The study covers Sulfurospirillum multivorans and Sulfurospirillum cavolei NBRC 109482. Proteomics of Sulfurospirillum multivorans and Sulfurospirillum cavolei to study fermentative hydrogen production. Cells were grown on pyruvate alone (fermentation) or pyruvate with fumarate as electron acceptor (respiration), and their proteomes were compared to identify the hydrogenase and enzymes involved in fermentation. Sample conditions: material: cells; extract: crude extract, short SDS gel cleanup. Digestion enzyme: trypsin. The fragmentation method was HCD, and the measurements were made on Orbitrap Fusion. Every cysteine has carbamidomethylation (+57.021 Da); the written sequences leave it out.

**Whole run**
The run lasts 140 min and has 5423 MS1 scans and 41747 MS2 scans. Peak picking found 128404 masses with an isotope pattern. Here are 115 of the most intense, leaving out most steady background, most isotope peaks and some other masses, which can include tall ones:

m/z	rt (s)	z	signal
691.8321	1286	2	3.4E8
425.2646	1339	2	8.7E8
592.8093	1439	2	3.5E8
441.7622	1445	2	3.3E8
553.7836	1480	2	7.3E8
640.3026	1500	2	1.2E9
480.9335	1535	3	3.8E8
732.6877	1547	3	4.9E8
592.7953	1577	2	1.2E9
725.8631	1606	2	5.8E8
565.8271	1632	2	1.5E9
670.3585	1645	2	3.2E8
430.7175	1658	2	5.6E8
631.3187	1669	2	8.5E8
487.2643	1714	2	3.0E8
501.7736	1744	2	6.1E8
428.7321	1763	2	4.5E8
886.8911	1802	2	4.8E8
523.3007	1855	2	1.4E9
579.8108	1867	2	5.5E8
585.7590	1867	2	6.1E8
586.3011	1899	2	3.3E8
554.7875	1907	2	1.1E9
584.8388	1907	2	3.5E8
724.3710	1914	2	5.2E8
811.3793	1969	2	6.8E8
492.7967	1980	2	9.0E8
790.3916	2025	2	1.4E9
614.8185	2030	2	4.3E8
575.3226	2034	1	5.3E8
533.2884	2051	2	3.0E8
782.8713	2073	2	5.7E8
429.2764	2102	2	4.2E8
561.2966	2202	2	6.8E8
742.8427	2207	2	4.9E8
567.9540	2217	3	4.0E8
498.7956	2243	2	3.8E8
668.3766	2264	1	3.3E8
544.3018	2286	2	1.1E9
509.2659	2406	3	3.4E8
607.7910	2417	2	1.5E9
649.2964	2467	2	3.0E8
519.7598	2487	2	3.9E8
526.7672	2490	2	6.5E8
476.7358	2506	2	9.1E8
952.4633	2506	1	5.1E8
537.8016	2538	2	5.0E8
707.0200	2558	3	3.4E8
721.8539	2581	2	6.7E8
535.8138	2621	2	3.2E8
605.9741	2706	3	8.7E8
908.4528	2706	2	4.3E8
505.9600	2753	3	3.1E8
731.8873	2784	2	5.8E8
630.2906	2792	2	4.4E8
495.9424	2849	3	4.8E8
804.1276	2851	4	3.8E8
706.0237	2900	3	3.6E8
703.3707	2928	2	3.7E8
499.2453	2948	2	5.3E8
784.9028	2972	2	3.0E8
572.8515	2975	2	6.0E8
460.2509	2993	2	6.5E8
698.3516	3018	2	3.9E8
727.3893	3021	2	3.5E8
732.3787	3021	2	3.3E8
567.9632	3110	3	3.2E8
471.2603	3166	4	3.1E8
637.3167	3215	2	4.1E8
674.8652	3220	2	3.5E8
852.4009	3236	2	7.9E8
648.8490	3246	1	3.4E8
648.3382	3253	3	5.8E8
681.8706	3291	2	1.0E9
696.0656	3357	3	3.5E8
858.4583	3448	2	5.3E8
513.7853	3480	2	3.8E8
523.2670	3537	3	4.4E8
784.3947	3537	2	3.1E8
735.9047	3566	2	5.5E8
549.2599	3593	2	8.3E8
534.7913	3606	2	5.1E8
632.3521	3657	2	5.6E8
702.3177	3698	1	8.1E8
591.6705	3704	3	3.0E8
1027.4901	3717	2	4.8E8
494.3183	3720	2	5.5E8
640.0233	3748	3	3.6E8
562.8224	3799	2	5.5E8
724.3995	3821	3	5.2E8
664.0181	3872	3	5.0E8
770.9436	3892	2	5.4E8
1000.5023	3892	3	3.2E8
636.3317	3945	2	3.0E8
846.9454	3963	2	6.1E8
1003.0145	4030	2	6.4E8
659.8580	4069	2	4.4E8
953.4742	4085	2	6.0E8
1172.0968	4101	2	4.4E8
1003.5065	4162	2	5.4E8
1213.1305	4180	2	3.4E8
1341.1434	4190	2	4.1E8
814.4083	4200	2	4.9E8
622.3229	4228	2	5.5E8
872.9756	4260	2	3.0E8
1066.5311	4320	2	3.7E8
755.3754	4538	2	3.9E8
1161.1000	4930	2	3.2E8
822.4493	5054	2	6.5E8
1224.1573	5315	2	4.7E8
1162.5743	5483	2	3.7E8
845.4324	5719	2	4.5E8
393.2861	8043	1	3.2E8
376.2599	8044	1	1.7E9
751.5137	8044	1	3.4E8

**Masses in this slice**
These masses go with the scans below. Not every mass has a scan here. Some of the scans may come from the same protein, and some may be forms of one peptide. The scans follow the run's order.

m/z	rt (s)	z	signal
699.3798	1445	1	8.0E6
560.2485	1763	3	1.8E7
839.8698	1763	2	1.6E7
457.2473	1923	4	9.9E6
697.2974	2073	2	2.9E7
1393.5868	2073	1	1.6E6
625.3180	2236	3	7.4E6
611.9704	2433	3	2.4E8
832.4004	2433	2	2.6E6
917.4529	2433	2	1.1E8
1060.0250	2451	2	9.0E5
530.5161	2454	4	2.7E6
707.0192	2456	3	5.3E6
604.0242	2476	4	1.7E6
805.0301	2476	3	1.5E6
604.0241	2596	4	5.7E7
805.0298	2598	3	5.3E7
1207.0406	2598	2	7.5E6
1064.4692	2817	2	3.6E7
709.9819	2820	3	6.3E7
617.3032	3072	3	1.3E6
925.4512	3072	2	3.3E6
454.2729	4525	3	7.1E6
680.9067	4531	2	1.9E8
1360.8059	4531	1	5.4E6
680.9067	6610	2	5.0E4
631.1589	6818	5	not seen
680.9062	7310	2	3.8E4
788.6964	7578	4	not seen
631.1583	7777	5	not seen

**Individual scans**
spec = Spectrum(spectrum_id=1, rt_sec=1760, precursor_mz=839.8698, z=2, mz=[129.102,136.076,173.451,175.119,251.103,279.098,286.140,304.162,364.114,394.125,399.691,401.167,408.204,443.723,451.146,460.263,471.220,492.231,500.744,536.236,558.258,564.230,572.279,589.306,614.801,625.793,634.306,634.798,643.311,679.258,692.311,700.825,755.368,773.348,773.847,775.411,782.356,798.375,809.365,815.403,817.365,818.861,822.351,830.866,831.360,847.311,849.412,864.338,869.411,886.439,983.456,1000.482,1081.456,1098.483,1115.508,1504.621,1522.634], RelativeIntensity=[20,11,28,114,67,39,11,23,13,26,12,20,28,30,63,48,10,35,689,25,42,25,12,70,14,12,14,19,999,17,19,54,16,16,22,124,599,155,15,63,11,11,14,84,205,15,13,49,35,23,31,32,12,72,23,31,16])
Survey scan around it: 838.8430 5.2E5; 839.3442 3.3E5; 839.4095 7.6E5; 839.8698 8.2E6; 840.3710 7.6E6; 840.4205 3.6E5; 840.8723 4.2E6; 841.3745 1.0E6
Assigned peaks: [(136.08, "imm Y"), (175.12, "y1"), (251.10, "a2"), (279.10, "b2"), (286.14, "internal-DGI"), (304.16, "y2"), (394.13, "b3"), (401.17, "internal-DGID"), (443.72, "y7²⁺"), (451.15, "b4"), (460.26, "y3"), (492.23, "y8-NH3²⁺"), (500.74, "y8²⁺"), (536.24, "a5"), (558.26, "y9²⁺"), (564.23, "b5"), (572.28, "y4-NH3"), (589.31, "y4"), (614.80, "y10²⁺"), (634.31, "y11-H2O²⁺"), (634.80, "y11-NH3²⁺"), (643.31, "y11²⁺"), (679.26, "b6"), (692.31, "y12-NH3²⁺"), (700.83, "y12²⁺"), (773.35, "y13-H2O²⁺"), (773.85, "y13-NH3²⁺"), (782.36, "y13²⁺"), (798.38, "y6-NH3"), (815.40, "y6"), (830.87, "precursor-H2O²⁺"), (831.36, "precursor-NH3²⁺"), (847.31, "b8-NH3"), (864.34, "b8"), (869.41, "y7-NH3"), (886.44, "y7"), (983.46, "y8-NH3"), (1000.48, "y8"), (1098.48, "y9-NH3"), (1115.51, "y9"), (1504.62, "b13")]
What it could be:
1) DYDGIDNAPEERER - 0.99
Source protein: Elongation factor Tu (tuf, A0AA86DX87)

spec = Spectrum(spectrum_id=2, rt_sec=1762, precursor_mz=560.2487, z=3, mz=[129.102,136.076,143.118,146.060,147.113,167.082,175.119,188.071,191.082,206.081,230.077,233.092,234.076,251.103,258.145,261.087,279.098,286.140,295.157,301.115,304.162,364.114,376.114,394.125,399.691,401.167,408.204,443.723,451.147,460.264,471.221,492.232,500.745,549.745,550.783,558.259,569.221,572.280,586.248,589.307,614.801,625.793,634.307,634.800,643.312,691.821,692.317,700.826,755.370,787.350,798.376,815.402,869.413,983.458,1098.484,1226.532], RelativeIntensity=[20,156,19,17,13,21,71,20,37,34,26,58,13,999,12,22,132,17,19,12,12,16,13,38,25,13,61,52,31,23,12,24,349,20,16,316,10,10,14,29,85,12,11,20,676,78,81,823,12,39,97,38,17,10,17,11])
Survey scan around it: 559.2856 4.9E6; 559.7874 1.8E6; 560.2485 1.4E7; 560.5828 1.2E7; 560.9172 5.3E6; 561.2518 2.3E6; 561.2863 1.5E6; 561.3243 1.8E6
Same neutral mass as scan 1, in a different charge state and at about the same time. Recurring here: scan 1's y4, y6, y7²⁺, y8²⁺, y9²⁺, y10²⁺, y11²⁺ and y12²⁺.
Assigned peaks: [(136.08, "imm Y"), (175.12, "y1"), (230.08, "internal-DN"), (251.10, "a2"), (261.09, "b2-H2O"), (279.10, "b2"), (286.14, "internal-DGI"), (295.16, "y4²⁺"), (301.12, "internal-DNA"), (304.16, "y2"), (376.11, "b3-H2O"), (394.13, "b3"), (399.69, "y6-NH3²⁺"), (401.17, "internal-DGID"), (408.20, "y6²⁺"), (443.72, "y7²⁺"), (451.15, "b4"), (460.26, "y3"), (492.23, "y8-NH3²⁺"), (500.75, "y8²⁺"), (549.75, "y9-NH3²⁺"), (558.26, "y9²⁺"), (572.28, "y4-NH3"), (589.31, "y4"), (614.80, "y10²⁺"), (634.31, "y11-H2O²⁺"), (634.80, "y11-NH3²⁺"), (643.31, "y11²⁺"), (691.82, "y12-H2O²⁺"), (692.32, "y12-NH3²⁺"), (700.83, "y12²⁺"), (798.38, "y6-NH3"), (815.40, "y6"), (869.41, "y7-NH3"), (983.46, "y8-NH3"), (1098.48, "y9-NH3")]
What it could be:
1) DYDGIDNAPEERER - 0.99
Source protein: Elongation factor Tu (tuf, A0AA86DX87)

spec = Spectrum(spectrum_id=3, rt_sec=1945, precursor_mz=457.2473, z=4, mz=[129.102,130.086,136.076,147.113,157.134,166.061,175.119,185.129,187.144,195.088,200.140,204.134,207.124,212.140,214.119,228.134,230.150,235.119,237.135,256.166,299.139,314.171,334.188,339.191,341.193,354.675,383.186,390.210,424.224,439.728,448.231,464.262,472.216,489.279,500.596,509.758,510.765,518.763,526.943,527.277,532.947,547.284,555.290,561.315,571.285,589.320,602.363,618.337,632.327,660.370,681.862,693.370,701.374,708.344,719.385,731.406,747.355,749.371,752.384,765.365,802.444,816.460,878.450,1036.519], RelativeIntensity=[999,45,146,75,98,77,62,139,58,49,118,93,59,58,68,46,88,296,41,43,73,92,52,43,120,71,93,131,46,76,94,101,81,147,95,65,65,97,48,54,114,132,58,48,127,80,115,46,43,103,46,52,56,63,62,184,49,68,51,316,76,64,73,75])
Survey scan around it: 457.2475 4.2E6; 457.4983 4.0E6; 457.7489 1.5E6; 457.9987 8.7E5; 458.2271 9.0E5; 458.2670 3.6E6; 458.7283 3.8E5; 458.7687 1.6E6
Assigned peaks: [(129.10, "y1-H2O"), (130.09, "y1-NH3"), (147.11, "y1"), (204.13, "y2"), (212.14, "b2-H2O"), (230.15, "b2"), (334.19, "internal-PHV"), (339.19, "b6²⁺"), (341.19, "y3"), (354.68, "y6²⁺"), (383.19, "y7²⁺"), (439.73, "y8²⁺"), (448.23, "internal-PHVN"), (464.26, "b4"), (500.60, "y14³⁺"), (509.76, "y10-H2O²⁺"), (518.76, "y10²⁺"), (532.95, "y15³⁺"), (555.29, "y5"), (561.32, "internal-PHVNI"), (618.34, "internal-PHVNIG"), (632.33, "y12²⁺"), (681.86, "y13²⁺"), (708.34, "y6"), (747.36, "y7-H2O"), (765.37, "y7"), (878.45, "y8"), (1036.52, "y10")]
What it could be:
1) TKPHVNIGTIGH[+15.9949]VDHGK - 0.30
2) TKPHVNIGTIGHVDH[+15.9949]GK - 0.25
The site of the modification is ambiguous.
Source protein: Elongation factor Tu (tuf, A0AA86DX87), if the peptide is right

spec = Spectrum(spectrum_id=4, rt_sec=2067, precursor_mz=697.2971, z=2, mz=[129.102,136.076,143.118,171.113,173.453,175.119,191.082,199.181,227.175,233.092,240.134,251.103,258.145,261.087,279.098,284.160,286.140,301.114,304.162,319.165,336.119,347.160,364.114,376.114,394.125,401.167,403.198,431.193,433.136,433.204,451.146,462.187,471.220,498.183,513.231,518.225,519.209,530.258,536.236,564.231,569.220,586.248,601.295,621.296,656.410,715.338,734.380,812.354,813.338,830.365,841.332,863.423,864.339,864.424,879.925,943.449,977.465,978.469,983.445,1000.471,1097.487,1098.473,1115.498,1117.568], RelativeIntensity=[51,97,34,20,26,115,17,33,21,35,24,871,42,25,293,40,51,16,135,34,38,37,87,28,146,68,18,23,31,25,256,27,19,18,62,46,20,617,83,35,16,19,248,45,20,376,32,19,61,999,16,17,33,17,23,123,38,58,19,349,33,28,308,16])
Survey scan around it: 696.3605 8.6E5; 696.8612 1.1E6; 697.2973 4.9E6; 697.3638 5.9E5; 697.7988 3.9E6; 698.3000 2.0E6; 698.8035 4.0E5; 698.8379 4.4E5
Against scan 2, this peptide measures about 285.14 Da lighter. Recurring here: that scan's b2, b3, b4, y1 and y2. Moved by the same mass: that scan's y6 to 530.26 (y4 here).
Assigned peaks: [(136.08, "imm Y"), (143.12, "internal-GI-CO"), (171.11, "internal-GI"), (175.12, "y1"), (251.10, "a2"), (261.09, "b2-H2O"), (279.10, "b2"), (286.14, "internal-DGI"), (301.11, "internal-DNA"), (304.16, "y2"), (336.12, "internal-YDG"), (376.11, "b3-H2O"), (394.13, "b3"), (401.17, "internal-DGID"), (433.14, "b4-H2O"), (433.20, "y3"), (451.15, "b4"), (513.23, "y4-NH3"), (530.26, "y4"), (536.24, "a5"), (564.23, "b5"), (601.30, "y5"), (715.34, "y6"), (812.35, "y7-H2O"), (813.34, "y7-NH3"), (830.37, "y7"), (864.34, "b8"), (943.45, "y8"), (983.45, "y9-NH3"), (1000.47, "y9"), (1097.49, "y10-H2O"), (1098.47, "y10-NH3"), (1115.50, "y10")]
What it could be:
1) DYDGIDNAPEER - 0.99
Source protein: Elongation factor Tu (tuf, A0AA86DX87)
Likely also present: ISTINELSSSNAR [z=2] - y6 621.30, y7 734.38, y8 863.42, y9 977.47

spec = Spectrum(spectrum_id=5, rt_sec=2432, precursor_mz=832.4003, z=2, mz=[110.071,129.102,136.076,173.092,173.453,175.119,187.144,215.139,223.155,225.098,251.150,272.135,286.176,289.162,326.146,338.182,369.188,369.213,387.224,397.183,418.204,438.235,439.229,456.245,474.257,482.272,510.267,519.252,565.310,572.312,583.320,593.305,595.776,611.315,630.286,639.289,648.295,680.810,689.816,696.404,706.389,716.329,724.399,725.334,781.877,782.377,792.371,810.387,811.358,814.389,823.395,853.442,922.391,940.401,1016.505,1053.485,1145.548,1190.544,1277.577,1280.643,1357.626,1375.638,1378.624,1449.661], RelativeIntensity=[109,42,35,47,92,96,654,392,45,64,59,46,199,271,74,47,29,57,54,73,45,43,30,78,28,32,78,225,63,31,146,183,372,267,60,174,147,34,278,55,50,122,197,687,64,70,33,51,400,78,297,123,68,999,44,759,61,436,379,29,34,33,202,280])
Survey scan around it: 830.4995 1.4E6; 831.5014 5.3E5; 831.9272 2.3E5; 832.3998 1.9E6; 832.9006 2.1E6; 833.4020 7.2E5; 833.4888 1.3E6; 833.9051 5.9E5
Assigned peaks: [(110.07, "imm H"), (136.08, "imm Y"), (173.09, "internal-AT"), (175.12, "y1"), (187.14, "a2"), (215.14, "b2"), (223.16, "internal-HI-CO"), (225.10, "internal-SH"), (251.15, "internal-HI"), (272.14, "y2-NH3"), (286.18, "b3"), (289.16, "y2"), (326.15, "internal-TSH"), (338.18, "internal-SHI"), (369.21, "b4-H2O"), (387.22, "b4"), (397.18, "internal-ATSH"), (418.20, "y3"), (439.23, "internal-TSHI"), (456.25, "b5-H2O"), (474.26, "b5"), (519.25, "y4"), (583.32, "a6"), (593.31, "b6-H2O"), (595.78, "y9²⁺"), (611.32, "b6"), (630.29, "y5-H2O"), (639.29, "y10²⁺"), (648.30, "y5"), (680.81, "y11-H2O²⁺"), (689.82, "y11²⁺"), (696.40, "a7"), (706.39, "b7-H2O"), (716.33, "y12-H2O²⁺"), (724.40, "b7"), (725.33, "y12²⁺"), (781.88, "y13²⁺"), (782.38, "y13²⁺ M+1"), (811.36, "y6"), (823.40, "precursor-H2O²⁺"), (853.44, "b8"), (922.39, "y7-H2O"), (940.40, "y7"), (1016.51, "b9"), (1053.49, "y8"), (1145.55, "b10"), (1190.54, "y9"), (1277.58, "y10"), (1357.63, "b12-H2O"), (1375.64, "b12"), (1378.62, "y11"), (1449.66, "y12")]
What it could be:
1) TIATSHIEYETENR - 0.99
Source protein: Elongation factor Tu (tuf, A0AA86DX87)

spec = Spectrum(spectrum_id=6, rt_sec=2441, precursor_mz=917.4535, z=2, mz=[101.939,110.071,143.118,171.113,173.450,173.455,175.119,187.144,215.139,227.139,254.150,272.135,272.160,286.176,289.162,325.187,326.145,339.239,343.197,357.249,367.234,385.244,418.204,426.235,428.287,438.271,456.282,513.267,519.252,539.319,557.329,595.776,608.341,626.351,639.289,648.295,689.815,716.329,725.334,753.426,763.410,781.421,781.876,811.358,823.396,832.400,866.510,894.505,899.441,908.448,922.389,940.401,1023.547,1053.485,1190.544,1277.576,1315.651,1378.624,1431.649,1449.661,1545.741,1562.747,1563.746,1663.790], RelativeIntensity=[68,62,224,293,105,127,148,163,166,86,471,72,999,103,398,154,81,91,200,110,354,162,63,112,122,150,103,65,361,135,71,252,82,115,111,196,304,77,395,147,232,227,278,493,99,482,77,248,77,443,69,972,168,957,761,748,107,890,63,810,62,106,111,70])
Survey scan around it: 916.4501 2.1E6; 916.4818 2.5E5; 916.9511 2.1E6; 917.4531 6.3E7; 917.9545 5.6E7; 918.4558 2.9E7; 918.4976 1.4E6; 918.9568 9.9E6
Against scan 5, the neutral mass is about 170.11 Da heavier. The two peak together, so the shorter may have broken off the longer in the ion source. Shared peaks include scan 5's y9²⁺, y10, y10²⁺, y11, y11²⁺, y12, y12²⁺ and y13²⁺. Moved by the same mass: scan 5's b2 to 385.24 (b4 here), b3 to 456.28 (b5 here), b4 to 557.33 (b6 here), b6 to 781.42 (b8 here), b7 to 894.51 (b9 here).
Assigned peaks: [(110.07, "imm H"), (143.12, "a2"), (171.11, "b2"), (175.12, "y1"), (187.14, "internal-IT-CO"), (215.14, "internal-IT"), (254.15, "b3-H2O"), (272.14, "y2-NH3"), (272.16, "b3"), (286.18, "internal-TIA"), (289.16, "y2"), (326.15, "internal-TSH"), (357.25, "a4"), (367.23, "b4-H2O"), (385.24, "b4"), (418.20, "y3"), (428.29, "a5"), (438.27, "b5-H2O"), (456.28, "b5"), (519.25, "y4"), (539.32, "b6-H2O"), (557.33, "b6"), (595.78, "y9²⁺"), (626.35, "b7-H2O"), (639.29, "y10²⁺"), (648.30, "y5"), (689.82, "y11²⁺"), (716.33, "y12-H2O²⁺"), (725.33, "y12²⁺"), (753.43, "a8"), (763.41, "b8-H2O"), (781.42, "b8"), (781.88, "y13²⁺"), (811.36, "y6"), (823.40, "y14-H2O²⁺"), (832.40, "y14²⁺"), (866.51, "a9"), (894.51, "b9"), (908.45, "precursor-H2O²⁺"), (922.39, "y7-H2O"), (940.40, "y7"), (1023.55, "b10"), (1053.49, "y8"), (1190.54, "y9"), (1277.58, "y10"), (1315.65, "b12"), (1378.62, "y11"), (1431.65, "y12-H2O"), (1449.66, "y12"), (1545.74, "b14"), (1562.75, "y13"), (1563.75, "y13 M+1"), (1663.79, "y14")]
What it could be:
1) GITIATSHIEYETENR - 0.99
Source protein: Elongation factor Tu (tuf, A0AA86DX87)

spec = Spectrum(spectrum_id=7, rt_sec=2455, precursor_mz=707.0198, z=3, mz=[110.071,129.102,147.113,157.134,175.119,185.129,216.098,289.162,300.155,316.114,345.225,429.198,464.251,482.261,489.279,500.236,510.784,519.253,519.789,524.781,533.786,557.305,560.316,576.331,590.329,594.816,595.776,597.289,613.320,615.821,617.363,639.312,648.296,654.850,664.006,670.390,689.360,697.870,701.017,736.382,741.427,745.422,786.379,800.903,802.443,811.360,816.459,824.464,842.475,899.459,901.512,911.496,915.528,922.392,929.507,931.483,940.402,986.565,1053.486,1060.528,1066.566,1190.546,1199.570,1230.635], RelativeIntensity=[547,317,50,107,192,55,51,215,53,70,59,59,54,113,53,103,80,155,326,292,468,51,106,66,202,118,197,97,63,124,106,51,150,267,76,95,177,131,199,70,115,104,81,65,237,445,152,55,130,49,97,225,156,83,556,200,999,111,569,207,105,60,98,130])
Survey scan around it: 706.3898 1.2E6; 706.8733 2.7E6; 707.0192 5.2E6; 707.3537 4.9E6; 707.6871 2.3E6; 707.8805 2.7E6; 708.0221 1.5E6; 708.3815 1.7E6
Relative to scan 6, this peptide measures about 285.15 Da heavier. Shared peaks include scan 6's y2, y4, y5, y6, y7, y8, y9 and y9²⁺. Moved by the same mass: that scan's b3 to 557.31 (b5 here), b4 to 670.39 (b6 here), b5 to 741.43 (b7 here), b6 to 842.48 (b8 here), b8 to 1066.57 (b10 here).
Assigned peaks: [(110.07, "imm H"), (157.13, "internal-IA-CO"), (175.12, "y1"), (185.13, "internal-IA"), (289.16, "y2"), (519.25, "y4"), (524.78, "b10-H2O²⁺"), (533.79, "b10²⁺"), (557.31, "b5"), (590.33, "b11²⁺"), (595.78, "y9²⁺"), (648.30, "y5"), (654.85, "b12²⁺"), (664.01, "y17³⁺"), (670.39, "b6"), (701.02, "precursor-H2O³⁺"), (736.38, "b13²⁺"), (741.43, "b7"), (800.90, "b14²⁺"), (811.36, "y6"), (824.46, "b8-H2O"), (842.48, "b8"), (901.51, "a9"), (911.50, "b9-H2O"), (922.39, "y7-H2O"), (929.51, "b9"), (940.40, "y7"), (1053.49, "y8"), (1066.57, "b10"), (1190.55, "y9")]
What it could be:
1) ERGITIATSHIEYETENR - 0.99
Source protein: Elongation factor Tu (tuf, A0AA86DX87)

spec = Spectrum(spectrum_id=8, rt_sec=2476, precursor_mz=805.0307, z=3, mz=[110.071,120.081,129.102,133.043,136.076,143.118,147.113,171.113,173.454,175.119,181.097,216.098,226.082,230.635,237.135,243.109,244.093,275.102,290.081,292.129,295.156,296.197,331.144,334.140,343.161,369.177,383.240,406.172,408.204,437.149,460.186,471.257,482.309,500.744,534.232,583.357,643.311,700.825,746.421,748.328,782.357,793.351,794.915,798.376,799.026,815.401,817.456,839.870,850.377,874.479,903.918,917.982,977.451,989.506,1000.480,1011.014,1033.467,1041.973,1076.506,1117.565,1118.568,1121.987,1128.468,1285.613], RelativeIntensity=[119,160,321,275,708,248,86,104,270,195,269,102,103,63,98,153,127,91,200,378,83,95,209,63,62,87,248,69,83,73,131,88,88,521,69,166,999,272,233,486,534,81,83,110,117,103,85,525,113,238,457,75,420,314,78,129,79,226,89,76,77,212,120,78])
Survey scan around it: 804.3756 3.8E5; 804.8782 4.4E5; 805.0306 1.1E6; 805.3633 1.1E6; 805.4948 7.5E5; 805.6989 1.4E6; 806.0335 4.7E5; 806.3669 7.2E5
Against scan 1, this peptide measures about 734.35 Da heavier. Shared peaks include scan 1's y1, y6, y8, y8²⁺, y11²⁺, y12²⁺ and y13²⁺. Moved by the same mass: that scan's b3 to 1128.47 (b9 here).
Assigned peaks: [(120.08, "imm F"), (133.04, "imm C(cam)"), (136.08, "imm Y"), (143.12, "a2"), (171.11, "b2"), (175.12, "y1"), (230.64, "y3²⁺"), (290.08, "internal-CE"), (295.16, "y4²⁺"), (331.14, "b3"), (343.16, "internal-IDN"), (408.20, "y6²⁺"), (437.15, "internal-CEF"), (460.19, "b4"), (500.74, "y8²⁺"), (643.31, "y11²⁺"), (700.83, "y12²⁺"), (748.33, "y18³⁺"), (782.36, "y13²⁺"), (798.38, "y6-NH3"), (799.03, "precursor-H2O³⁺"), (815.40, "y6"), (839.87, "y14²⁺"), (850.38, "b7"), (903.92, "y15²⁺"), (977.45, "y16²⁺"), (1000.48, "y8"), (1033.47, "y17-NH3²⁺"), (1041.97, "y17²⁺"), (1121.99, "y18²⁺"), (1128.47, "b9"), (1285.61, "y11")]
What it could be:
1) GLCEFKDYDGIDNAPEERER - 0.99
Source protein: Elongation factor Tu (tuf, A0AA86DX87)
Likely also present: YQNQTDGDGNTGEFVKDQVQDGAYTVHVK [z=4] - y1 147.11, b2 292.13, y3 383.24, b3 406.17, y4 482.31, b4 534.23, y5 583.36, y6 746.42, y7 817.46, y8 874.48, y9 989.51, y10 1117.57

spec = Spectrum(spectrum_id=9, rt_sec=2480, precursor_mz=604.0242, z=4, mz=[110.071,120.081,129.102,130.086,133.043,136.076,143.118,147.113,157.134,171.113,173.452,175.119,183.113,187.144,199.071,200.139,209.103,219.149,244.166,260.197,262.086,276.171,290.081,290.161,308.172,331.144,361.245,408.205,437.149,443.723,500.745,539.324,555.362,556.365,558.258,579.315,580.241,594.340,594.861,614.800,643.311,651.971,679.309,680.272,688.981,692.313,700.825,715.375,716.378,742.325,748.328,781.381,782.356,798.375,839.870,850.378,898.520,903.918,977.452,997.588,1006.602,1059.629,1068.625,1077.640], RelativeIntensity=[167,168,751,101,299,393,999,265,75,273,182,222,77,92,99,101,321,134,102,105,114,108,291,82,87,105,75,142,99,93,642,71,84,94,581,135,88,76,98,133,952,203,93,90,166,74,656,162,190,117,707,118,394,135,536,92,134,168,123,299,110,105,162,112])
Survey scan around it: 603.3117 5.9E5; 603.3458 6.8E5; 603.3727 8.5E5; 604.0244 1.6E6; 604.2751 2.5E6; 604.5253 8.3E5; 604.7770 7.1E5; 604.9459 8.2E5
The same neutral mass as scan 8, at another charge and at about the same time. Recurring here: scan 8's y8²⁺, y11²⁺, y12²⁺, y13²⁺, y14²⁺, y15²⁺, y16²⁺ and y18³⁺.
Assigned peaks: [(120.08, "imm F"), (133.04, "imm C(cam)"), (136.08, "imm Y"), (143.12, "a2"), (171.11, "b2"), (175.12, "y1"), (262.09, "internal-CE-CO"), (276.17, "internal-FK"), (290.08, "internal-CE"), (331.14, "b3"), (408.21, "y6²⁺"), (437.15, "internal-CEF"), (443.72, "y7²⁺"), (500.75, "y8²⁺"), (558.26, "y9²⁺"), (614.80, "y10²⁺"), (643.31, "y11²⁺"), (651.97, "y16³⁺"), (692.31, "y12-NH3²⁺"), (700.83, "y12²⁺"), (748.33, "y18³⁺"), (782.36, "y13²⁺"), (798.38, "y6-NH3"), (839.87, "y14²⁺"), (850.38, "b7"), (903.92, "y15²⁺"), (977.45, "y16²⁺")]
What it could be:
1) GLCEFKDYDGIDNAPEERER - 0.99
Source protein: Elongation factor Tu (tuf, A0AA86DX87)

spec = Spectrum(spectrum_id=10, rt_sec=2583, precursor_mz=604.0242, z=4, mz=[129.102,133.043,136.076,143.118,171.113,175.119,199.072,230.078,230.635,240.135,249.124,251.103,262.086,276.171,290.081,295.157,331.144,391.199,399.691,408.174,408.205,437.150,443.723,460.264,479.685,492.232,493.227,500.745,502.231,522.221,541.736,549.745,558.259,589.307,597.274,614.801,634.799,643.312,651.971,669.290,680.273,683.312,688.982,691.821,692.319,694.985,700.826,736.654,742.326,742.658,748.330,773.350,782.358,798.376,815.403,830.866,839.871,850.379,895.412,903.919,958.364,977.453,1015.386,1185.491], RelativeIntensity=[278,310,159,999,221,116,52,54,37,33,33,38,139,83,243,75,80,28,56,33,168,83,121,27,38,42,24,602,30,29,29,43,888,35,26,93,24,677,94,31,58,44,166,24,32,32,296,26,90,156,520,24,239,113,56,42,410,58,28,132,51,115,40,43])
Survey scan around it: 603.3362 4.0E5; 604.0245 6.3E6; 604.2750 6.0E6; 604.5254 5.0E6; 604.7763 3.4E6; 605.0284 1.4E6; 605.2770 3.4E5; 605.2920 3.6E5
Same precursor as scan 9, but 2 min later. Shared peaks include that scan's y11²⁺, y12²⁺, y13²⁺, y14²⁺, y15²⁺, y16²⁺, y16³⁺ and y18³⁺.
Assigned peaks: [(133.04, "imm C(cam)"), (136.08, "imm Y"), (143.12, "a2"), (171.11, "b2"), (175.12, "y1"), (230.08, "internal-DN"), (230.64, "y3²⁺"), (262.09, "internal-CE-CO"), (276.17, "internal-FK"), (290.08, "internal-CE"), (295.16, "y4²⁺"), (331.14, "b3"), (391.20, "internal-FKD"), (399.69, "y6-NH3²⁺"), (408.21, "y6²⁺"), (437.15, "internal-CEF"), (443.72, "y7²⁺"), (460.26, "y3"), (492.23, "y8-NH3²⁺"), (500.75, "y8²⁺"), (522.22, "internal-KDYD"), (549.75, "y9-NH3²⁺"), (558.26, "y9²⁺"), (589.31, "y4"), (614.80, "y10²⁺"), (634.80, "y11-NH3²⁺"), (643.31, "y11²⁺"), (651.97, "y16³⁺"), (691.82, "y12-H2O²⁺"), (692.32, "y12-NH3²⁺"), (694.99, "y17³⁺"), (700.83, "y12²⁺"), (748.33, "y18³⁺"), (773.35, "y13-H2O²⁺"), (782.36, "y13²⁺"), (798.38, "y6-NH3"), (815.40, "y6"), (830.87, "y14-H2O²⁺"), (839.87, "y14²⁺"), (850.38, "b7"), (895.41, "y15-NH3²⁺"), (903.92, "y15²⁺"), (977.45, "y16²⁺"), (1185.49, "b10")]
What it could be:
1) GLCEFKDYDGIDNAPEERER - 0.99
Source protein: Elongation factor Tu (tuf, A0AA86DX87)

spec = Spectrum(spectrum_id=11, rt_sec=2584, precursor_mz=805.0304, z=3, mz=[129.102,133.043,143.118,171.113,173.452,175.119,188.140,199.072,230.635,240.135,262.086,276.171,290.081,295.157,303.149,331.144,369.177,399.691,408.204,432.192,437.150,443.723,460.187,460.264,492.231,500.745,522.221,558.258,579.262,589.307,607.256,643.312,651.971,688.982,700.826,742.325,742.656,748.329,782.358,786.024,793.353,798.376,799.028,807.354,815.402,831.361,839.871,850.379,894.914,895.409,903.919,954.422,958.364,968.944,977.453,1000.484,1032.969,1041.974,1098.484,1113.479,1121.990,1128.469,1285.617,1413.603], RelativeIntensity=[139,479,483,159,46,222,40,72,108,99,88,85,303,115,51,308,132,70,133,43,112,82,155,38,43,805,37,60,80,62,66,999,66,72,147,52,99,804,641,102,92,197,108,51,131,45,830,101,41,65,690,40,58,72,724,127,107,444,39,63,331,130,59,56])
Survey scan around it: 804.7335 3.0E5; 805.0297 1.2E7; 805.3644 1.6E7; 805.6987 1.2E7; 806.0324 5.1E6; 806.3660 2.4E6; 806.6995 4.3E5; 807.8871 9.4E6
The same precursor as scan 8, but 2 min later. Shared peaks include scan 8's y12²⁺, y13²⁺, y14²⁺, y15²⁺, y16²⁺, y17²⁺, y18²⁺ and y18³⁺.
Assigned peaks: [(133.04, "imm C(cam)"), (143.12, "a2"), (171.11, "b2"), (175.12, "y1"), (230.64, "y3²⁺"), (262.09, "internal-CE-CO"), (276.17, "internal-FK"), (290.08, "internal-CE"), (295.16, "y4²⁺"), (303.15, "a3"), (331.14, "b3"), (399.69, "y6-NH3²⁺"), (408.20, "y6²⁺"), (432.19, "a4"), (437.15, "internal-CEF"), (443.72, "y7²⁺"), (460.19, "b4"), (460.26, "y3"), (492.23, "y8-NH3²⁺"), (500.75, "y8²⁺"), (522.22, "internal-KDYD"), (558.26, "y9²⁺"), (579.26, "a5"), (589.31, "y4"), (607.26, "b5"), (643.31, "y11²⁺"), (700.83, "y12²⁺"), (748.33, "y18³⁺"), (782.36, "y13²⁺"), (786.02, "y19³⁺"), (798.38, "y6-NH3"), (799.03, "precursor-H2O³⁺"), (815.40, "y6"), (831.36, "y14-NH3²⁺"), (839.87, "y14²⁺"), (850.38, "b7"), (894.91, "y15-H2O²⁺"), (895.41, "y15-NH3²⁺"), (903.92, "y15²⁺"), (968.94, "y16-NH3²⁺"), (977.45, "y16²⁺"), (1000.48, "y8"), (1032.97, "y17-H2O²⁺"), (1041.97, "y17²⁺"), (1098.48, "y9-NH3"), (1113.48, "y18-NH3²⁺"), (1121.99, "y18²⁺"), (1128.47, "b9"), (1285.62, "y11"), (1413.60, "b12")]
What it could be:
1) GLCEFKDYDGIDNAPEERER - 0.99
Source protein: Elongation factor Tu (tuf, A0AA86DX87)

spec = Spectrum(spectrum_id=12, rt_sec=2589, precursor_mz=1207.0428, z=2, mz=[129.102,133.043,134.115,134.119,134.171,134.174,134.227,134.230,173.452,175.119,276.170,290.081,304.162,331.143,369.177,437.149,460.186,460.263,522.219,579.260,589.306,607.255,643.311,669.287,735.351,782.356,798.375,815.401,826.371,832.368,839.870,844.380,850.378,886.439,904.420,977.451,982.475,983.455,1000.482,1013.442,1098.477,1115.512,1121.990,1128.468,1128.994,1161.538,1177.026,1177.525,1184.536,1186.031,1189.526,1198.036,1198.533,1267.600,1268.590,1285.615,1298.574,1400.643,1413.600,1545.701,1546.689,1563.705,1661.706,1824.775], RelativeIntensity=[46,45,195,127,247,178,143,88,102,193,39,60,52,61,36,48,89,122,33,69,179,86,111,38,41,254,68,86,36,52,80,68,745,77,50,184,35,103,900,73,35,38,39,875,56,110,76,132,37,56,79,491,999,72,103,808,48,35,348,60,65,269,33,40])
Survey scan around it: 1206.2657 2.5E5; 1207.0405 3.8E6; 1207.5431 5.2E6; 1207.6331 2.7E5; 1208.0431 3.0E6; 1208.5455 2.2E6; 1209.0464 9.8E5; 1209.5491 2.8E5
Same neutral mass as scan 8, at another charge, but 2 min later. Recurring here: that scan's y6, y8, y11, y11²⁺, y13²⁺, y14²⁺, y16²⁺ and y18²⁺.
Assigned peaks: [(133.04, "imm C(cam)"), (175.12, "y1"), (276.17, "internal-FK"), (290.08, "internal-CE"), (304.16, "y2"), (331.14, "b3"), (437.15, "internal-CEF"), (460.19, "b4"), (460.26, "y3"), (522.22, "internal-KDYD"), (579.26, "a5"), (589.31, "y4"), (607.26, "b5"), (643.31, "y11²⁺"), (735.35, "b6"), (782.36, "y13²⁺"), (798.38, "y6-NH3"), (815.40, "y6"), (832.37, "b7-H2O"), (839.87, "y14²⁺"), (850.38, "b7"), (886.44, "y7"), (977.45, "y16²⁺"), (982.48, "y8-H2O"), (983.46, "y8-NH3"), (1000.48, "y8"), (1013.44, "b8"), (1098.48, "y9-NH3"), (1115.51, "y9"), (1121.99, "y18²⁺"), (1128.47, "b9"), (1198.04, "precursor-H2O²⁺"), (1198.53, "precursor-NH3²⁺"), (1267.60, "y11-H2O"), (1268.59, "y11-NH3"), (1285.62, "y11"), (1298.57, "b11"), (1400.64, "y12"), (1413.60, "b12"), (1545.70, "y13-H2O"), (1546.69, "y13-NH3"), (1563.71, "y13"), (1661.71, "y14-NH3"), (1824.78, "b16")]
What it could be:
1) GLCEFKDYDGIDNAPEERER - 0.99
Source protein: Elongation factor Tu (tuf, A0AA86DX87)

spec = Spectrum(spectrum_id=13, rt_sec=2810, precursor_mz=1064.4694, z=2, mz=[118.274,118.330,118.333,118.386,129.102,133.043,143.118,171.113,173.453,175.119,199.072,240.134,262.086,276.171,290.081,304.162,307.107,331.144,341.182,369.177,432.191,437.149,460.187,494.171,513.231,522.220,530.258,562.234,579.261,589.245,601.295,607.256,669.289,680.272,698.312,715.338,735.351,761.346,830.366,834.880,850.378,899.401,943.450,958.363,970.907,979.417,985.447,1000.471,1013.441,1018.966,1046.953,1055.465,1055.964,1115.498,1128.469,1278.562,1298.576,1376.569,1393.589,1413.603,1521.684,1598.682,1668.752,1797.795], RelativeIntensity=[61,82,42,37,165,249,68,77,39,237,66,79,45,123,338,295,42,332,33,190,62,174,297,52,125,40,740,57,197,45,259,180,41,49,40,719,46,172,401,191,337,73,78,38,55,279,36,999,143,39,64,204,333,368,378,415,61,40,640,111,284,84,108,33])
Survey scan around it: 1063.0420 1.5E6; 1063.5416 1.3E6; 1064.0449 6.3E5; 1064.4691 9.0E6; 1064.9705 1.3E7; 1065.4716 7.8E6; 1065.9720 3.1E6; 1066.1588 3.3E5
Compared with scan 9, this peptide measures about 285.14 Da lighter. Recurring here: scan 9's b2, b3, b7 and y1. Shifted by that mass, divided by the ion's charge: that scan's y15²⁺ to 761.35 (y13²⁺ here), y16²⁺ to 834.88 (y14²⁺ here).
Assigned peaks: [(133.04, "imm C(cam)"), (143.12, "a2"), (171.11, "b2"), (175.12, "y1"), (262.09, "internal-CE-CO"), (276.17, "internal-FK"), (290.08, "internal-CE"), (304.16, "y2"), (331.14, "b3"), (432.19, "a4"), (437.15, "internal-CEF"), (460.19, "b4"), (513.23, "y4-NH3"), (522.22, "internal-KDYD"), (530.26, "y4"), (579.26, "a5"), (589.25, "b5-H2O"), (601.30, "y5"), (607.26, "b5"), (698.31, "y6-NH3"), (715.34, "y6"), (735.35, "b6"), (761.35, "y13²⁺"), (830.37, "y7"), (834.88, "y14²⁺"), (850.38, "b7"), (899.40, "y15²⁺"), (943.45, "y8"), (970.91, "y16-NH3²⁺"), (979.42, "y16²⁺"), (985.45, "a8"), (1000.47, "y9"), (1013.44, "b8"), (1055.47, "precursor-H2O²⁺"), (1055.96, "precursor-NH3²⁺"), (1115.50, "y10"), (1128.47, "b9"), (1278.56, "y11"), (1298.58, "b11"), (1376.57, "y12-NH3"), (1393.59, "y12"), (1413.60, "b12"), (1521.68, "y13"), (1598.68, "b14"), (1668.75, "y14"), (1797.80, "y15")]
What it could be:
1) GLCEFKDYDGIDNAPEER - 0.99
Source protein: Elongation factor Tu (tuf, A0AA86DX87)

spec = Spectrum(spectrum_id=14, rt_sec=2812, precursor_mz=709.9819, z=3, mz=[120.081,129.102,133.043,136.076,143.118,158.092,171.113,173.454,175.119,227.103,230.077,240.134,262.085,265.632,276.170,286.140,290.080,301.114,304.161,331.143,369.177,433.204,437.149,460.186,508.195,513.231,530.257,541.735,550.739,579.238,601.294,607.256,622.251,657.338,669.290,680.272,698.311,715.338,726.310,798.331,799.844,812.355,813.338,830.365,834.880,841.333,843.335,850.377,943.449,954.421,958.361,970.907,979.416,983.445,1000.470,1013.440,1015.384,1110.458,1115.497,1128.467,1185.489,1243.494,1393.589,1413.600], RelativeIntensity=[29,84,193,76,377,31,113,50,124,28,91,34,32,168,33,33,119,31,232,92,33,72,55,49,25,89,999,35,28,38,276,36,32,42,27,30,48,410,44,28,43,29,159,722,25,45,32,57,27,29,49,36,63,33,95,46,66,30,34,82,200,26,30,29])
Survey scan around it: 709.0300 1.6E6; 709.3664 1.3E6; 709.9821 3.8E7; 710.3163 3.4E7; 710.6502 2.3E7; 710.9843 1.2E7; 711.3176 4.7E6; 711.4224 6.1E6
The same neutral mass as scan 13, in a different charge state and at about the same time. Shared peaks include that scan's y6, y7, y8, y9, y10, y12, y14²⁺ and y16²⁺.
Assigned peaks: [(120.08, "imm F"), (133.04, "imm C(cam)"), (136.08, "imm Y"), (143.12, "a2"), (158.09, "y1-NH3"), (171.11, "b2"), (175.12, "y1"), (227.10, "internal-PE"), (230.08, "internal-DN"), (262.09, "internal-CE-CO"), (265.63, "y4²⁺"), (276.17, "internal-FK"), (286.14, "internal-DGI"), (290.08, "internal-CE"), (301.11, "internal-DNA"), (304.16, "y2"), (331.14, "b3"), (433.20, "y3"), (437.15, "internal-CEF"), (460.19, "b4"), (513.23, "y4-NH3"), (530.26, "y4"), (601.29, "y5"), (607.26, "b5"), (698.31, "y6-NH3"), (715.34, "y6"), (799.84, "b14²⁺"), (812.36, "y7-H2O"), (813.34, "y7-NH3"), (830.37, "y7"), (834.88, "y14²⁺"), (850.38, "b7"), (943.45, "y8"), (970.91, "y16-NH3²⁺"), (979.42, "y16²⁺"), (983.45, "y9-NH3"), (1000.47, "y9"), (1013.44, "b8"), (1110.46, "b9-H2O"), (1115.50, "y10"), (1128.47, "b9"), (1185.49, "b10"), (1393.59, "y12"), (1413.60, "b12")]
What it could be:
1) GLCEFKDYDGIDNAPEER - 0.99
Source protein: Elongation factor Tu (tuf, A0AA86DX87)

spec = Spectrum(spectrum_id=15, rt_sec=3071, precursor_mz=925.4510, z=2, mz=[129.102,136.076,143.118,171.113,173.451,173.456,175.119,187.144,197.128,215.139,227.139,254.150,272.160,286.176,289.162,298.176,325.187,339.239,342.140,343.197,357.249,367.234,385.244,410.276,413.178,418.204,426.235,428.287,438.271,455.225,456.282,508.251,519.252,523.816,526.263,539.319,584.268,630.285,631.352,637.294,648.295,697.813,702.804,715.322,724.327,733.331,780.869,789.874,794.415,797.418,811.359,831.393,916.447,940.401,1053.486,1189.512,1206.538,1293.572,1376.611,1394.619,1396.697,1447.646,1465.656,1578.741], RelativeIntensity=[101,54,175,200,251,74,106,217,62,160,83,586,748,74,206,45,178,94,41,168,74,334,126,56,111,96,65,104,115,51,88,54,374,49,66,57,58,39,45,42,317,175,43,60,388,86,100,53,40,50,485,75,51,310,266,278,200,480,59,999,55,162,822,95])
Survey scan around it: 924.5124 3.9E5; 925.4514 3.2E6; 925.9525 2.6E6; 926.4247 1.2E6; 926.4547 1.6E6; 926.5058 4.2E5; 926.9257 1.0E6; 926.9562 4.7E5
Relative to scan 6, this peptide measures about 16.00 Da heavier. Recurring here: that scan's y1, y2, y3, y4, y5, y6, y7 and y8. Shifted by that mass, divided by the ion's charge: that scan's b8 to 797.42, y9 to 1206.54, y10 to 1293.57, y11 to 1394.62, y11²⁺ to 697.81.
Assigned peaks: [(136.08, "imm Y"), (143.12, "a2"), (171.11, "b2"), (175.12, "y1"), (187.14, "internal-IT-CO"), (197.13, "internal-IT-H2O"), (215.14, "internal-IT"), (254.15, "b3-H2O"), (272.16, "b3"), (286.18, "internal-TIA"), (289.16, "y2"), (342.14, "internal-TSH[+15.9949]"), (357.25, "a4"), (367.23, "b4-H2O"), (385.24, "b4"), (413.18, "internal-ATSH[+15.9949]"), (418.20, "y3"), (428.29, "a5"), (438.27, "b5-H2O"), (455.23, "internal-TSH[+15.9949]I"), (456.28, "b5"), (519.25, "y4"), (539.32, "b6-H2O"), (630.29, "y5-H2O"), (648.30, "y5"), (697.81, "y11²⁺"), (724.33, "y12-H2O²⁺"), (733.33, "y12²⁺"), (780.87, "y13-H2O²⁺"), (789.87, "y13²⁺"), (797.42, "b8"), (811.36, "y6"), (831.39, "y14-H2O²⁺"), (916.45, "precursor-H2O²⁺"), (940.40, "y7"), (1053.49, "y8"), (1189.51, "y9-NH3"), (1206.54, "y9"), (1293.57, "y10"), (1376.61, "y11-H2O"), (1394.62, "y11"), (1447.65, "y12-H2O"), (1465.66, "y12"), (1578.74, "y13")]
What it could be:
1) GITIATSH[+15.9949]IEYETENR - 0.90
Source protein: Elongation factor Tu (tuf, A0AA86DX87)

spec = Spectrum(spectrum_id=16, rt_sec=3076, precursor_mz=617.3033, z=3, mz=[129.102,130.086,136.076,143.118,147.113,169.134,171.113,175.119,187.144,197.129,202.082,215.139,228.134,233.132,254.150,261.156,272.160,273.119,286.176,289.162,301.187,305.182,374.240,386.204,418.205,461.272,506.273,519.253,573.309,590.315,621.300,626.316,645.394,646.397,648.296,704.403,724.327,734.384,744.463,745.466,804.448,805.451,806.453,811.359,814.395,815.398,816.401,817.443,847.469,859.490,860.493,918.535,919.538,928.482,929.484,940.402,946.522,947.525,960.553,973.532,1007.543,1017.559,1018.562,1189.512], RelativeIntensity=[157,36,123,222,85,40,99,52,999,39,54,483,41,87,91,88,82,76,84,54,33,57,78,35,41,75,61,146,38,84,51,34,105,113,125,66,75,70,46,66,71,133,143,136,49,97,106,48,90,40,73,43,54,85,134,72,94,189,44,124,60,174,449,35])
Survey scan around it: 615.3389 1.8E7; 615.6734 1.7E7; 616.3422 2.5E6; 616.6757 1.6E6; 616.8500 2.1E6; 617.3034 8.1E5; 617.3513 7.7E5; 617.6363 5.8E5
Same neutral mass as scan 15, in a different charge state and at about the same time. The peaks in common include that scan's b3, y1, y2, y3, y4, y5, y6 and y7.
Assigned peaks: [(136.08, "imm Y"), (143.12, "a2"), (171.11, "b2"), (175.12, "y1"), (254.15, "b3-H2O"), (272.16, "b3"), (289.16, "y2"), (418.21, "y3"), (519.25, "y4"), (648.30, "y5"), (724.33, "y12-H2O²⁺"), (811.36, "y6"), (940.40, "y7"), (1189.51, "y9-NH3")]
What it could be:
1) GITIATSH[+15.9949]IEYETENR - 0.70
Source protein: Elongation factor Tu (tuf, A0AA86DX87), if the peptide is right

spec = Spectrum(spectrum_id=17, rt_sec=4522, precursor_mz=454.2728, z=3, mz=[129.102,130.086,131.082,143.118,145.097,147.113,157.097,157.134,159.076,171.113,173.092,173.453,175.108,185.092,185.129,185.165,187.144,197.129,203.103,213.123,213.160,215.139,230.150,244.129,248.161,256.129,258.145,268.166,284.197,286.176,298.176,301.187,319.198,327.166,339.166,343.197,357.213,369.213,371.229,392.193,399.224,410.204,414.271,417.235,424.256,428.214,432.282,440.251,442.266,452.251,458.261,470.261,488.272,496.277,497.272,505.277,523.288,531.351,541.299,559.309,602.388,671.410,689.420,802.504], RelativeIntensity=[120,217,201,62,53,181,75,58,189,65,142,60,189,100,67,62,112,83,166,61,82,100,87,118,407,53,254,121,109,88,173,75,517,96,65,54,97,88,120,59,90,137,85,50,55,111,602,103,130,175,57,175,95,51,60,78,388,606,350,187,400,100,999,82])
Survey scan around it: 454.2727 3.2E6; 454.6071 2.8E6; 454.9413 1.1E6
Assigned peaks: [(129.10, "y1-H2O"), (130.09, "y1-NH3"), (131.08, "internal-SA-CO"), (143.12, "internal-AV-CO"), (145.10, "internal-TA-CO"), (147.11, "y1"), (157.13, "internal-AI-CO"), (159.08, "internal-SA"), (171.11, "internal-AV"), (173.09, "internal-TA"), (175.11, "a2"), (185.09, "b2-H2O"), (185.13, "internal-AI"), (185.17, "internal-VL-CO"), (187.14, "internal-TL-CO"), (197.13, "internal-TL-H2O"), (203.10, "b2"), (213.16, "internal-VL"), (215.14, "internal-TL"), (230.15, "y2-H2O"), (244.13, "internal-TAA"), (248.16, "y2"), (258.15, "internal-SAV"), (268.17, "internal-LTA-H2O"), (284.20, "internal-AVL"), (286.18, "internal-LTA"), (298.18, "b3-H2O"), (301.19, "y3-H2O"), (319.20, "y3"), (343.20, "internal-AAIS"), (357.21, "internal-LTAA"), (371.23, "internal-ISAV"), (399.22, "b4-H2O"), (414.27, "y4-H2O"), (417.24, "b4"), (432.28, "y4"), (470.26, "b5-H2O"), (488.27, "b5"), (531.35, "y5"), (541.30, "b6-H2O"), (559.31, "b6"), (602.39, "y6"), (671.41, "y7-H2O"), (689.42, "y7"), (802.50, "y8")]
What it could be:
1) TTLTAAISAVLATK - 0.99
Source protein: Elongation factor Tu (tuf, A0AA86DX87)

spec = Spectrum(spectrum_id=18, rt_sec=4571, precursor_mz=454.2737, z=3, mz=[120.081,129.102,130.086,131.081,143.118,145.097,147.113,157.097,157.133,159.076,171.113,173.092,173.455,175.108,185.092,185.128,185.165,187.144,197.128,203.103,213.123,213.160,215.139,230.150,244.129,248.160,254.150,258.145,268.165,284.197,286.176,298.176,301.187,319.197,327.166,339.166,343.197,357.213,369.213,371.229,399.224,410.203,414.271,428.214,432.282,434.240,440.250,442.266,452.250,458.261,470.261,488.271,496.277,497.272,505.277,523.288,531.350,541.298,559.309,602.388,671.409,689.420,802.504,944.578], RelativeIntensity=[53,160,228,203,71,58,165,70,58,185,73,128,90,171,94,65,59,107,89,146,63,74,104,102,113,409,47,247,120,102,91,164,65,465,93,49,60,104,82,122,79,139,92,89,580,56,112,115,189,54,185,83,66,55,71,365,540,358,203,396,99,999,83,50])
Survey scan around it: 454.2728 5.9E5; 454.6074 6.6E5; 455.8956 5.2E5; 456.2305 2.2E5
The same precursor as scan 17. Shared peaks include that scan's y1, y2, y3, y4, y5, y6, y7 and y8.
Assigned peaks: [(129.10, "y1-H2O"), (130.09, "y1-NH3"), (131.08, "internal-SA-CO"), (143.12, "internal-AV-CO"), (145.10, "internal-TA-CO"), (147.11, "y1"), (157.13, "internal-AI-CO"), (159.08, "internal-SA"), (171.11, "internal-AV"), (173.09, "internal-TA"), (175.11, "a2"), (185.09, "b2-H2O"), (185.13, "internal-AI"), (185.17, "internal-VL-CO"), (187.14, "internal-TL-CO"), (197.13, "internal-TL-H2O"), (203.10, "b2"), (213.16, "internal-VL"), (215.14, "internal-TL"), (230.15, "y2-H2O"), (244.13, "internal-TAA"), (248.16, "y2"), (258.15, "internal-SAV"), (268.17, "internal-LTA-H2O"), (284.20, "internal-AVL"), (286.18, "internal-LTA"), (298.18, "b3-H2O"), (301.19, "y3-H2O"), (319.20, "y3"), (343.20, "internal-AAIS"), (357.21, "internal-LTAA"), (371.23, "internal-ISAV"), (399.22, "b4-H2O"), (414.27, "y4-H2O"), (432.28, "y4"), (470.26, "b5-H2O"), (488.27, "b5"), (531.35, "y5"), (541.30, "b6-H2O"), (559.31, "b6"), (602.39, "y6"), (671.41, "y7-H2O"), (689.42, "y7"), (802.50, "y8"), (944.58, "y10")]
What it could be:
1) TTLTAAISAVLATK - 0.99
Source protein: Elongation factor Tu (tuf, A0AA86DX87)

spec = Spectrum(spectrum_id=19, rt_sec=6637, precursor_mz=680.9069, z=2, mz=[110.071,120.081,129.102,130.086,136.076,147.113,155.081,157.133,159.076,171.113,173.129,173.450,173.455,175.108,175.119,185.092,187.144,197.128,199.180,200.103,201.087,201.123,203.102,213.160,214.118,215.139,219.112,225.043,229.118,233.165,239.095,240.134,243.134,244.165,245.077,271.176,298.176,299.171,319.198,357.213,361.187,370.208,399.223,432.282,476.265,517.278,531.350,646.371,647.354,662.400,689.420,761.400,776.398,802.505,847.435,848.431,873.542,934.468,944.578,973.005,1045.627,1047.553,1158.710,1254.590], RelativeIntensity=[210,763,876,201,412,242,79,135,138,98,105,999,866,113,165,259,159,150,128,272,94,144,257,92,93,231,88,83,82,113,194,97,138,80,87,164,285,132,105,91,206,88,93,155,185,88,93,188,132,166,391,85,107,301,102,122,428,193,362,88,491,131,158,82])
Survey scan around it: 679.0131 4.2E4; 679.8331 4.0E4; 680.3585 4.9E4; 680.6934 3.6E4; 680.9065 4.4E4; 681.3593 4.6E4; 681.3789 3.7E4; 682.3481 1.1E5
Same neutral mass as scan 18, in a different charge state, but 34 min later. The peaks in common include that scan's b2, y1, y3, y4, y5, y7, y8 and y10.
Assigned peaks: [(129.10, "y1-H2O"), (130.09, "y1-NH3"), (147.11, "y1"), (175.11, "a2"), (185.09, "b2-H2O"), (203.10, "b2"), (298.18, "b3-H2O"), (319.20, "y3"), (357.21, "internal-LTAA"), (399.22, "b4-H2O"), (432.28, "y4"), (531.35, "y5"), (689.42, "y7"), (802.51, "y8"), (873.54, "y9"), (944.58, "y10"), (1045.63, "y11"), (1158.71, "y12")]
What it could be:
1) TTLTAAISAVLATK - 0.99
Source protein: Elongation factor Tu (tuf, A0AA86DX87)

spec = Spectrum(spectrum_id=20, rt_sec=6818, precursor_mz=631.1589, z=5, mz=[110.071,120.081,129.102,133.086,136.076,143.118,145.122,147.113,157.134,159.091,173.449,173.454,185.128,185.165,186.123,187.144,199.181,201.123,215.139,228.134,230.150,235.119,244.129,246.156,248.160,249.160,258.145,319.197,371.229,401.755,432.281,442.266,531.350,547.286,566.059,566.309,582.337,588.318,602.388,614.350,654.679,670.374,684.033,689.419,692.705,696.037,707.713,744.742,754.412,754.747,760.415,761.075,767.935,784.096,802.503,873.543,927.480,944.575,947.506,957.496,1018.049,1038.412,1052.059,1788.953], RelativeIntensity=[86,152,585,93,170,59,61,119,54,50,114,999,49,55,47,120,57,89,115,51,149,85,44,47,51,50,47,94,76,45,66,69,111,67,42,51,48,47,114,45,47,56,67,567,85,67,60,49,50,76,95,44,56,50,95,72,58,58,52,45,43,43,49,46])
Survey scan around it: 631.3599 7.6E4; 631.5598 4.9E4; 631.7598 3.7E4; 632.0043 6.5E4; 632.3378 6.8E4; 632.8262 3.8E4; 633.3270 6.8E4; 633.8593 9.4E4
Relative to scan 18, this peptide measures about 1790.96 Da heavier. Recurring here: that scan's y2, y3, y4, y5, y6, y7, y8 and y10.
Assigned peaks: [(110.07, "imm H"), (129.10, "y1-H2O"), (147.11, "y1"), (230.15, "b2"), (244.13, "internal-TAA"), (248.16, "y2"), (258.15, "internal-SAV"), (319.20, "y3"), (371.23, "internal-ISAV"), (401.76, "y8²⁺"), (432.28, "y4"), (531.35, "y5"), (602.39, "y6"), (689.42, "y7"), (760.42, "b22³⁺"), (784.10, "b23³⁺"), (802.50, "y8"), (873.54, "y9"), (944.58, "y10")]
What it could be:
1) TKPHVNIGTIGHVDHGKTTLTAAISAVLATK - 0.90
Source protein: Elongation factor Tu (tuf, A0AA86DX87)

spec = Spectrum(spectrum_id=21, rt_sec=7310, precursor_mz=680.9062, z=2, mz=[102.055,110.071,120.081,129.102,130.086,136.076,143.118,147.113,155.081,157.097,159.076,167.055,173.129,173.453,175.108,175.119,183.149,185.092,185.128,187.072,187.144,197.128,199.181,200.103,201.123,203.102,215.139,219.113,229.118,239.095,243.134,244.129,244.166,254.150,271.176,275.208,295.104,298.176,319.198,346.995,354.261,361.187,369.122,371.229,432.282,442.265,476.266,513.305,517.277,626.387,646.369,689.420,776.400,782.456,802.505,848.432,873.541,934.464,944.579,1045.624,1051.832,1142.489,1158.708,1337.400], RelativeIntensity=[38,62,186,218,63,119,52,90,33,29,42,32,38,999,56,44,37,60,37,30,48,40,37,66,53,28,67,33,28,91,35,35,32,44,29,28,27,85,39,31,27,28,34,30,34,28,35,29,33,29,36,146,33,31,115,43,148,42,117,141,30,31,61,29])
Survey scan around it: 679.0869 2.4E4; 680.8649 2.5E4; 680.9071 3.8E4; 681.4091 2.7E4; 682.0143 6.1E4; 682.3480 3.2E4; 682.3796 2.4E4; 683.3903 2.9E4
The same neutral mass as scan 17, at another charge, but 46 min later. Shared peaks include that scan's b2, y1, y3, y4, y7 and y8.
Assigned peaks: [(129.10, "y1-H2O"), (130.09, "y1-NH3"), (147.11, "y1"), (175.11, "a2"), (185.09, "b2-H2O"), (203.10, "b2"), (244.13, "internal-TAA"), (298.18, "b3-H2O"), (319.20, "y3"), (371.23, "internal-ISAV"), (432.28, "y4"), (689.42, "y7"), (802.51, "y8"), (873.54, "y9"), (944.58, "y10"), (1045.62, "y11"), (1158.71, "y12")]
What it could be:
1) TTLTAAISAVLATK - 0.99
Source protein: Elongation factor Tu (tuf, A0AA86DX87)

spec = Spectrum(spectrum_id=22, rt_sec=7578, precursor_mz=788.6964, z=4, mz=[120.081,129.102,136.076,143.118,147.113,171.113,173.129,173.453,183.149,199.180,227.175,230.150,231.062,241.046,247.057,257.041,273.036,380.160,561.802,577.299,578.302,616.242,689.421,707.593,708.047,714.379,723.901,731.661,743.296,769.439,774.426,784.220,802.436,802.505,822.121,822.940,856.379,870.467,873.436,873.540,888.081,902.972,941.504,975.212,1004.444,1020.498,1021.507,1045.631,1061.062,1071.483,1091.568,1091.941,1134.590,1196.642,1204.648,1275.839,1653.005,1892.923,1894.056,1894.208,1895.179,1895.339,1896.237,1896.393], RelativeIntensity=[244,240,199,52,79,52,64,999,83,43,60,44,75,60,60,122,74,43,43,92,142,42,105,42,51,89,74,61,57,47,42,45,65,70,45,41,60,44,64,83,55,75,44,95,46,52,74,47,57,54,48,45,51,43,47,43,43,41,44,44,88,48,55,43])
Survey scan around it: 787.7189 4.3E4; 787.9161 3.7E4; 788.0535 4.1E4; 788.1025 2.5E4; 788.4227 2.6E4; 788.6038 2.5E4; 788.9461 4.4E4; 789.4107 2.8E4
The same neutral mass as scan 20, in a different charge state, but 13 min later. The peaks in common include that scan's b2, y1, y7, y8 and y9.
Assigned peaks: [(129.10, "y1-H2O"), (147.11, "y1"), (230.15, "b2"), (689.42, "y7"), (802.51, "y8"), (873.54, "y9"), (1045.63, "y11")]
What it could be:
1) TKPHVNIGTIGHVDHGKTTLTAAISAVLATK - 0.60
Source protein: Elongation factor Tu (tuf, A0AA86DX87), if the peptide is right

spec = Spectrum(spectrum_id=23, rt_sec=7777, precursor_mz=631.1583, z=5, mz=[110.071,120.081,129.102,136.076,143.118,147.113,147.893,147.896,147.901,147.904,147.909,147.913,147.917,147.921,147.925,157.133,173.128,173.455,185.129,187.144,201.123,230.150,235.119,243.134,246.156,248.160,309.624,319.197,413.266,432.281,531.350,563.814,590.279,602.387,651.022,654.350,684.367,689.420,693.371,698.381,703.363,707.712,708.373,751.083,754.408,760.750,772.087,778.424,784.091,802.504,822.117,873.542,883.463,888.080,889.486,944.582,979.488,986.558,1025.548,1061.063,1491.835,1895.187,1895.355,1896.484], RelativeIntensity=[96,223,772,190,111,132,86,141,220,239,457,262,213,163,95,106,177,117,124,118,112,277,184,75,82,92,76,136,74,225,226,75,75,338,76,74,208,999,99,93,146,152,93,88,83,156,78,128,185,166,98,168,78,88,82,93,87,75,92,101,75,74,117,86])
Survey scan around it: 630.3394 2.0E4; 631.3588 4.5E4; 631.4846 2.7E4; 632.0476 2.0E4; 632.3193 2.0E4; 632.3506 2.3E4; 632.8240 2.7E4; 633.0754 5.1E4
Same precursor as scan 20, but 16 min later. Recurring here: scan 20's y3, y4, y5, y6, y7, y8, y9 and y10.
Assigned peaks: [(110.07, "imm H"), (129.10, "y1-H2O"), (147.11, "y1"), (230.15, "b2"), (248.16, "y2"), (319.20, "y3"), (432.28, "y4"), (531.35, "y5"), (602.39, "y6"), (689.42, "y7"), (784.09, "b23³⁺"), (802.50, "y8"), (873.54, "y9"), (944.58, "y10")]
What it could be:
1) TKPHVNIGTIGHVDHGKTTLTAAISAVLATK - 0.90
Source protein: Elongation factor Tu (tuf, A0AA86DX87)

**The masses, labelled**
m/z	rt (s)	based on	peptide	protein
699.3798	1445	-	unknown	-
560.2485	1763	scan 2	DYDGIDNAPEERER	tuf
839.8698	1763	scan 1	DYDGIDNAPEERER	tuf
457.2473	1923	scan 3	TKPHVNIGTIGH[+15.9949]VDHGK (only a guess)	tuf, if the peptide is right
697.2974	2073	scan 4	DYDGIDNAPEER	tuf
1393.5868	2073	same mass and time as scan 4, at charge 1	DYDGIDNAPEER	tuf
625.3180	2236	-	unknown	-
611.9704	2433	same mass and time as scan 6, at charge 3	GITIATSHIEYETENR	tuf
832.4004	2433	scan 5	TIATSHIEYETENR	tuf
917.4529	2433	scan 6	GITIATSHIEYETENR	tuf
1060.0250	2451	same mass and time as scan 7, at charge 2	ERGITIATSHIEYETENR	tuf
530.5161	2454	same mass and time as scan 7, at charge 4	ERGITIATSHIEYETENR	tuf
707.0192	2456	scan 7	ERGITIATSHIEYETENR	tuf
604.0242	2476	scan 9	GLCEFKDYDGIDNAPEERER	tuf
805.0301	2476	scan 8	GLCEFKDYDGIDNAPEERER	tuf
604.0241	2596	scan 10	GLCEFKDYDGIDNAPEERER	tuf
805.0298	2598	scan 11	GLCEFKDYDGIDNAPEERER	tuf
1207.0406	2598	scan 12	GLCEFKDYDGIDNAPEERER	tuf
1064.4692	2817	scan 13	GLCEFKDYDGIDNAPEER	tuf
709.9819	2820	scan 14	GLCEFKDYDGIDNAPEER	tuf
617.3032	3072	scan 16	GITIATSH[+15.9949]IEYETENR (uncertain)	tuf, if the peptide is right
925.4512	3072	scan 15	GITIATSH[+15.9949]IEYETENR	tuf
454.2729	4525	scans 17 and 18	TTLTAAISAVLATK	tuf
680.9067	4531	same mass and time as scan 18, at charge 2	TTLTAAISAVLATK	tuf
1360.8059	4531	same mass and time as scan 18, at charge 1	TTLTAAISAVLATK	tuf
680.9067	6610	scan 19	TTLTAAISAVLATK	tuf
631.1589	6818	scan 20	TKPHVNIGTIGHVDHGKTTLTAAISAVLATK	tuf
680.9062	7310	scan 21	TTLTAAISAVLATK	tuf
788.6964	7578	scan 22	TKPHVNIGTIGHVDHGKTTLTAAISAVLATK (uncertain)	tuf, if the peptide is right
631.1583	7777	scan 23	TKPHVNIGTIGHVDHGKTTLTAAISAVLATK	tuf

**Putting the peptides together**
- Scans 1, 2, 4, 5, 6, 7, 8, 9, 10, 11, 12, 13, 14, 15, 17, 18, 19, 20, 21 and 23: 9 peptides of Elongation factor Tu (tuf, A0AA86DX87). These scans cover residues 9-75 of its 399 residues. Scans 3, 16 and 22 may belong here too.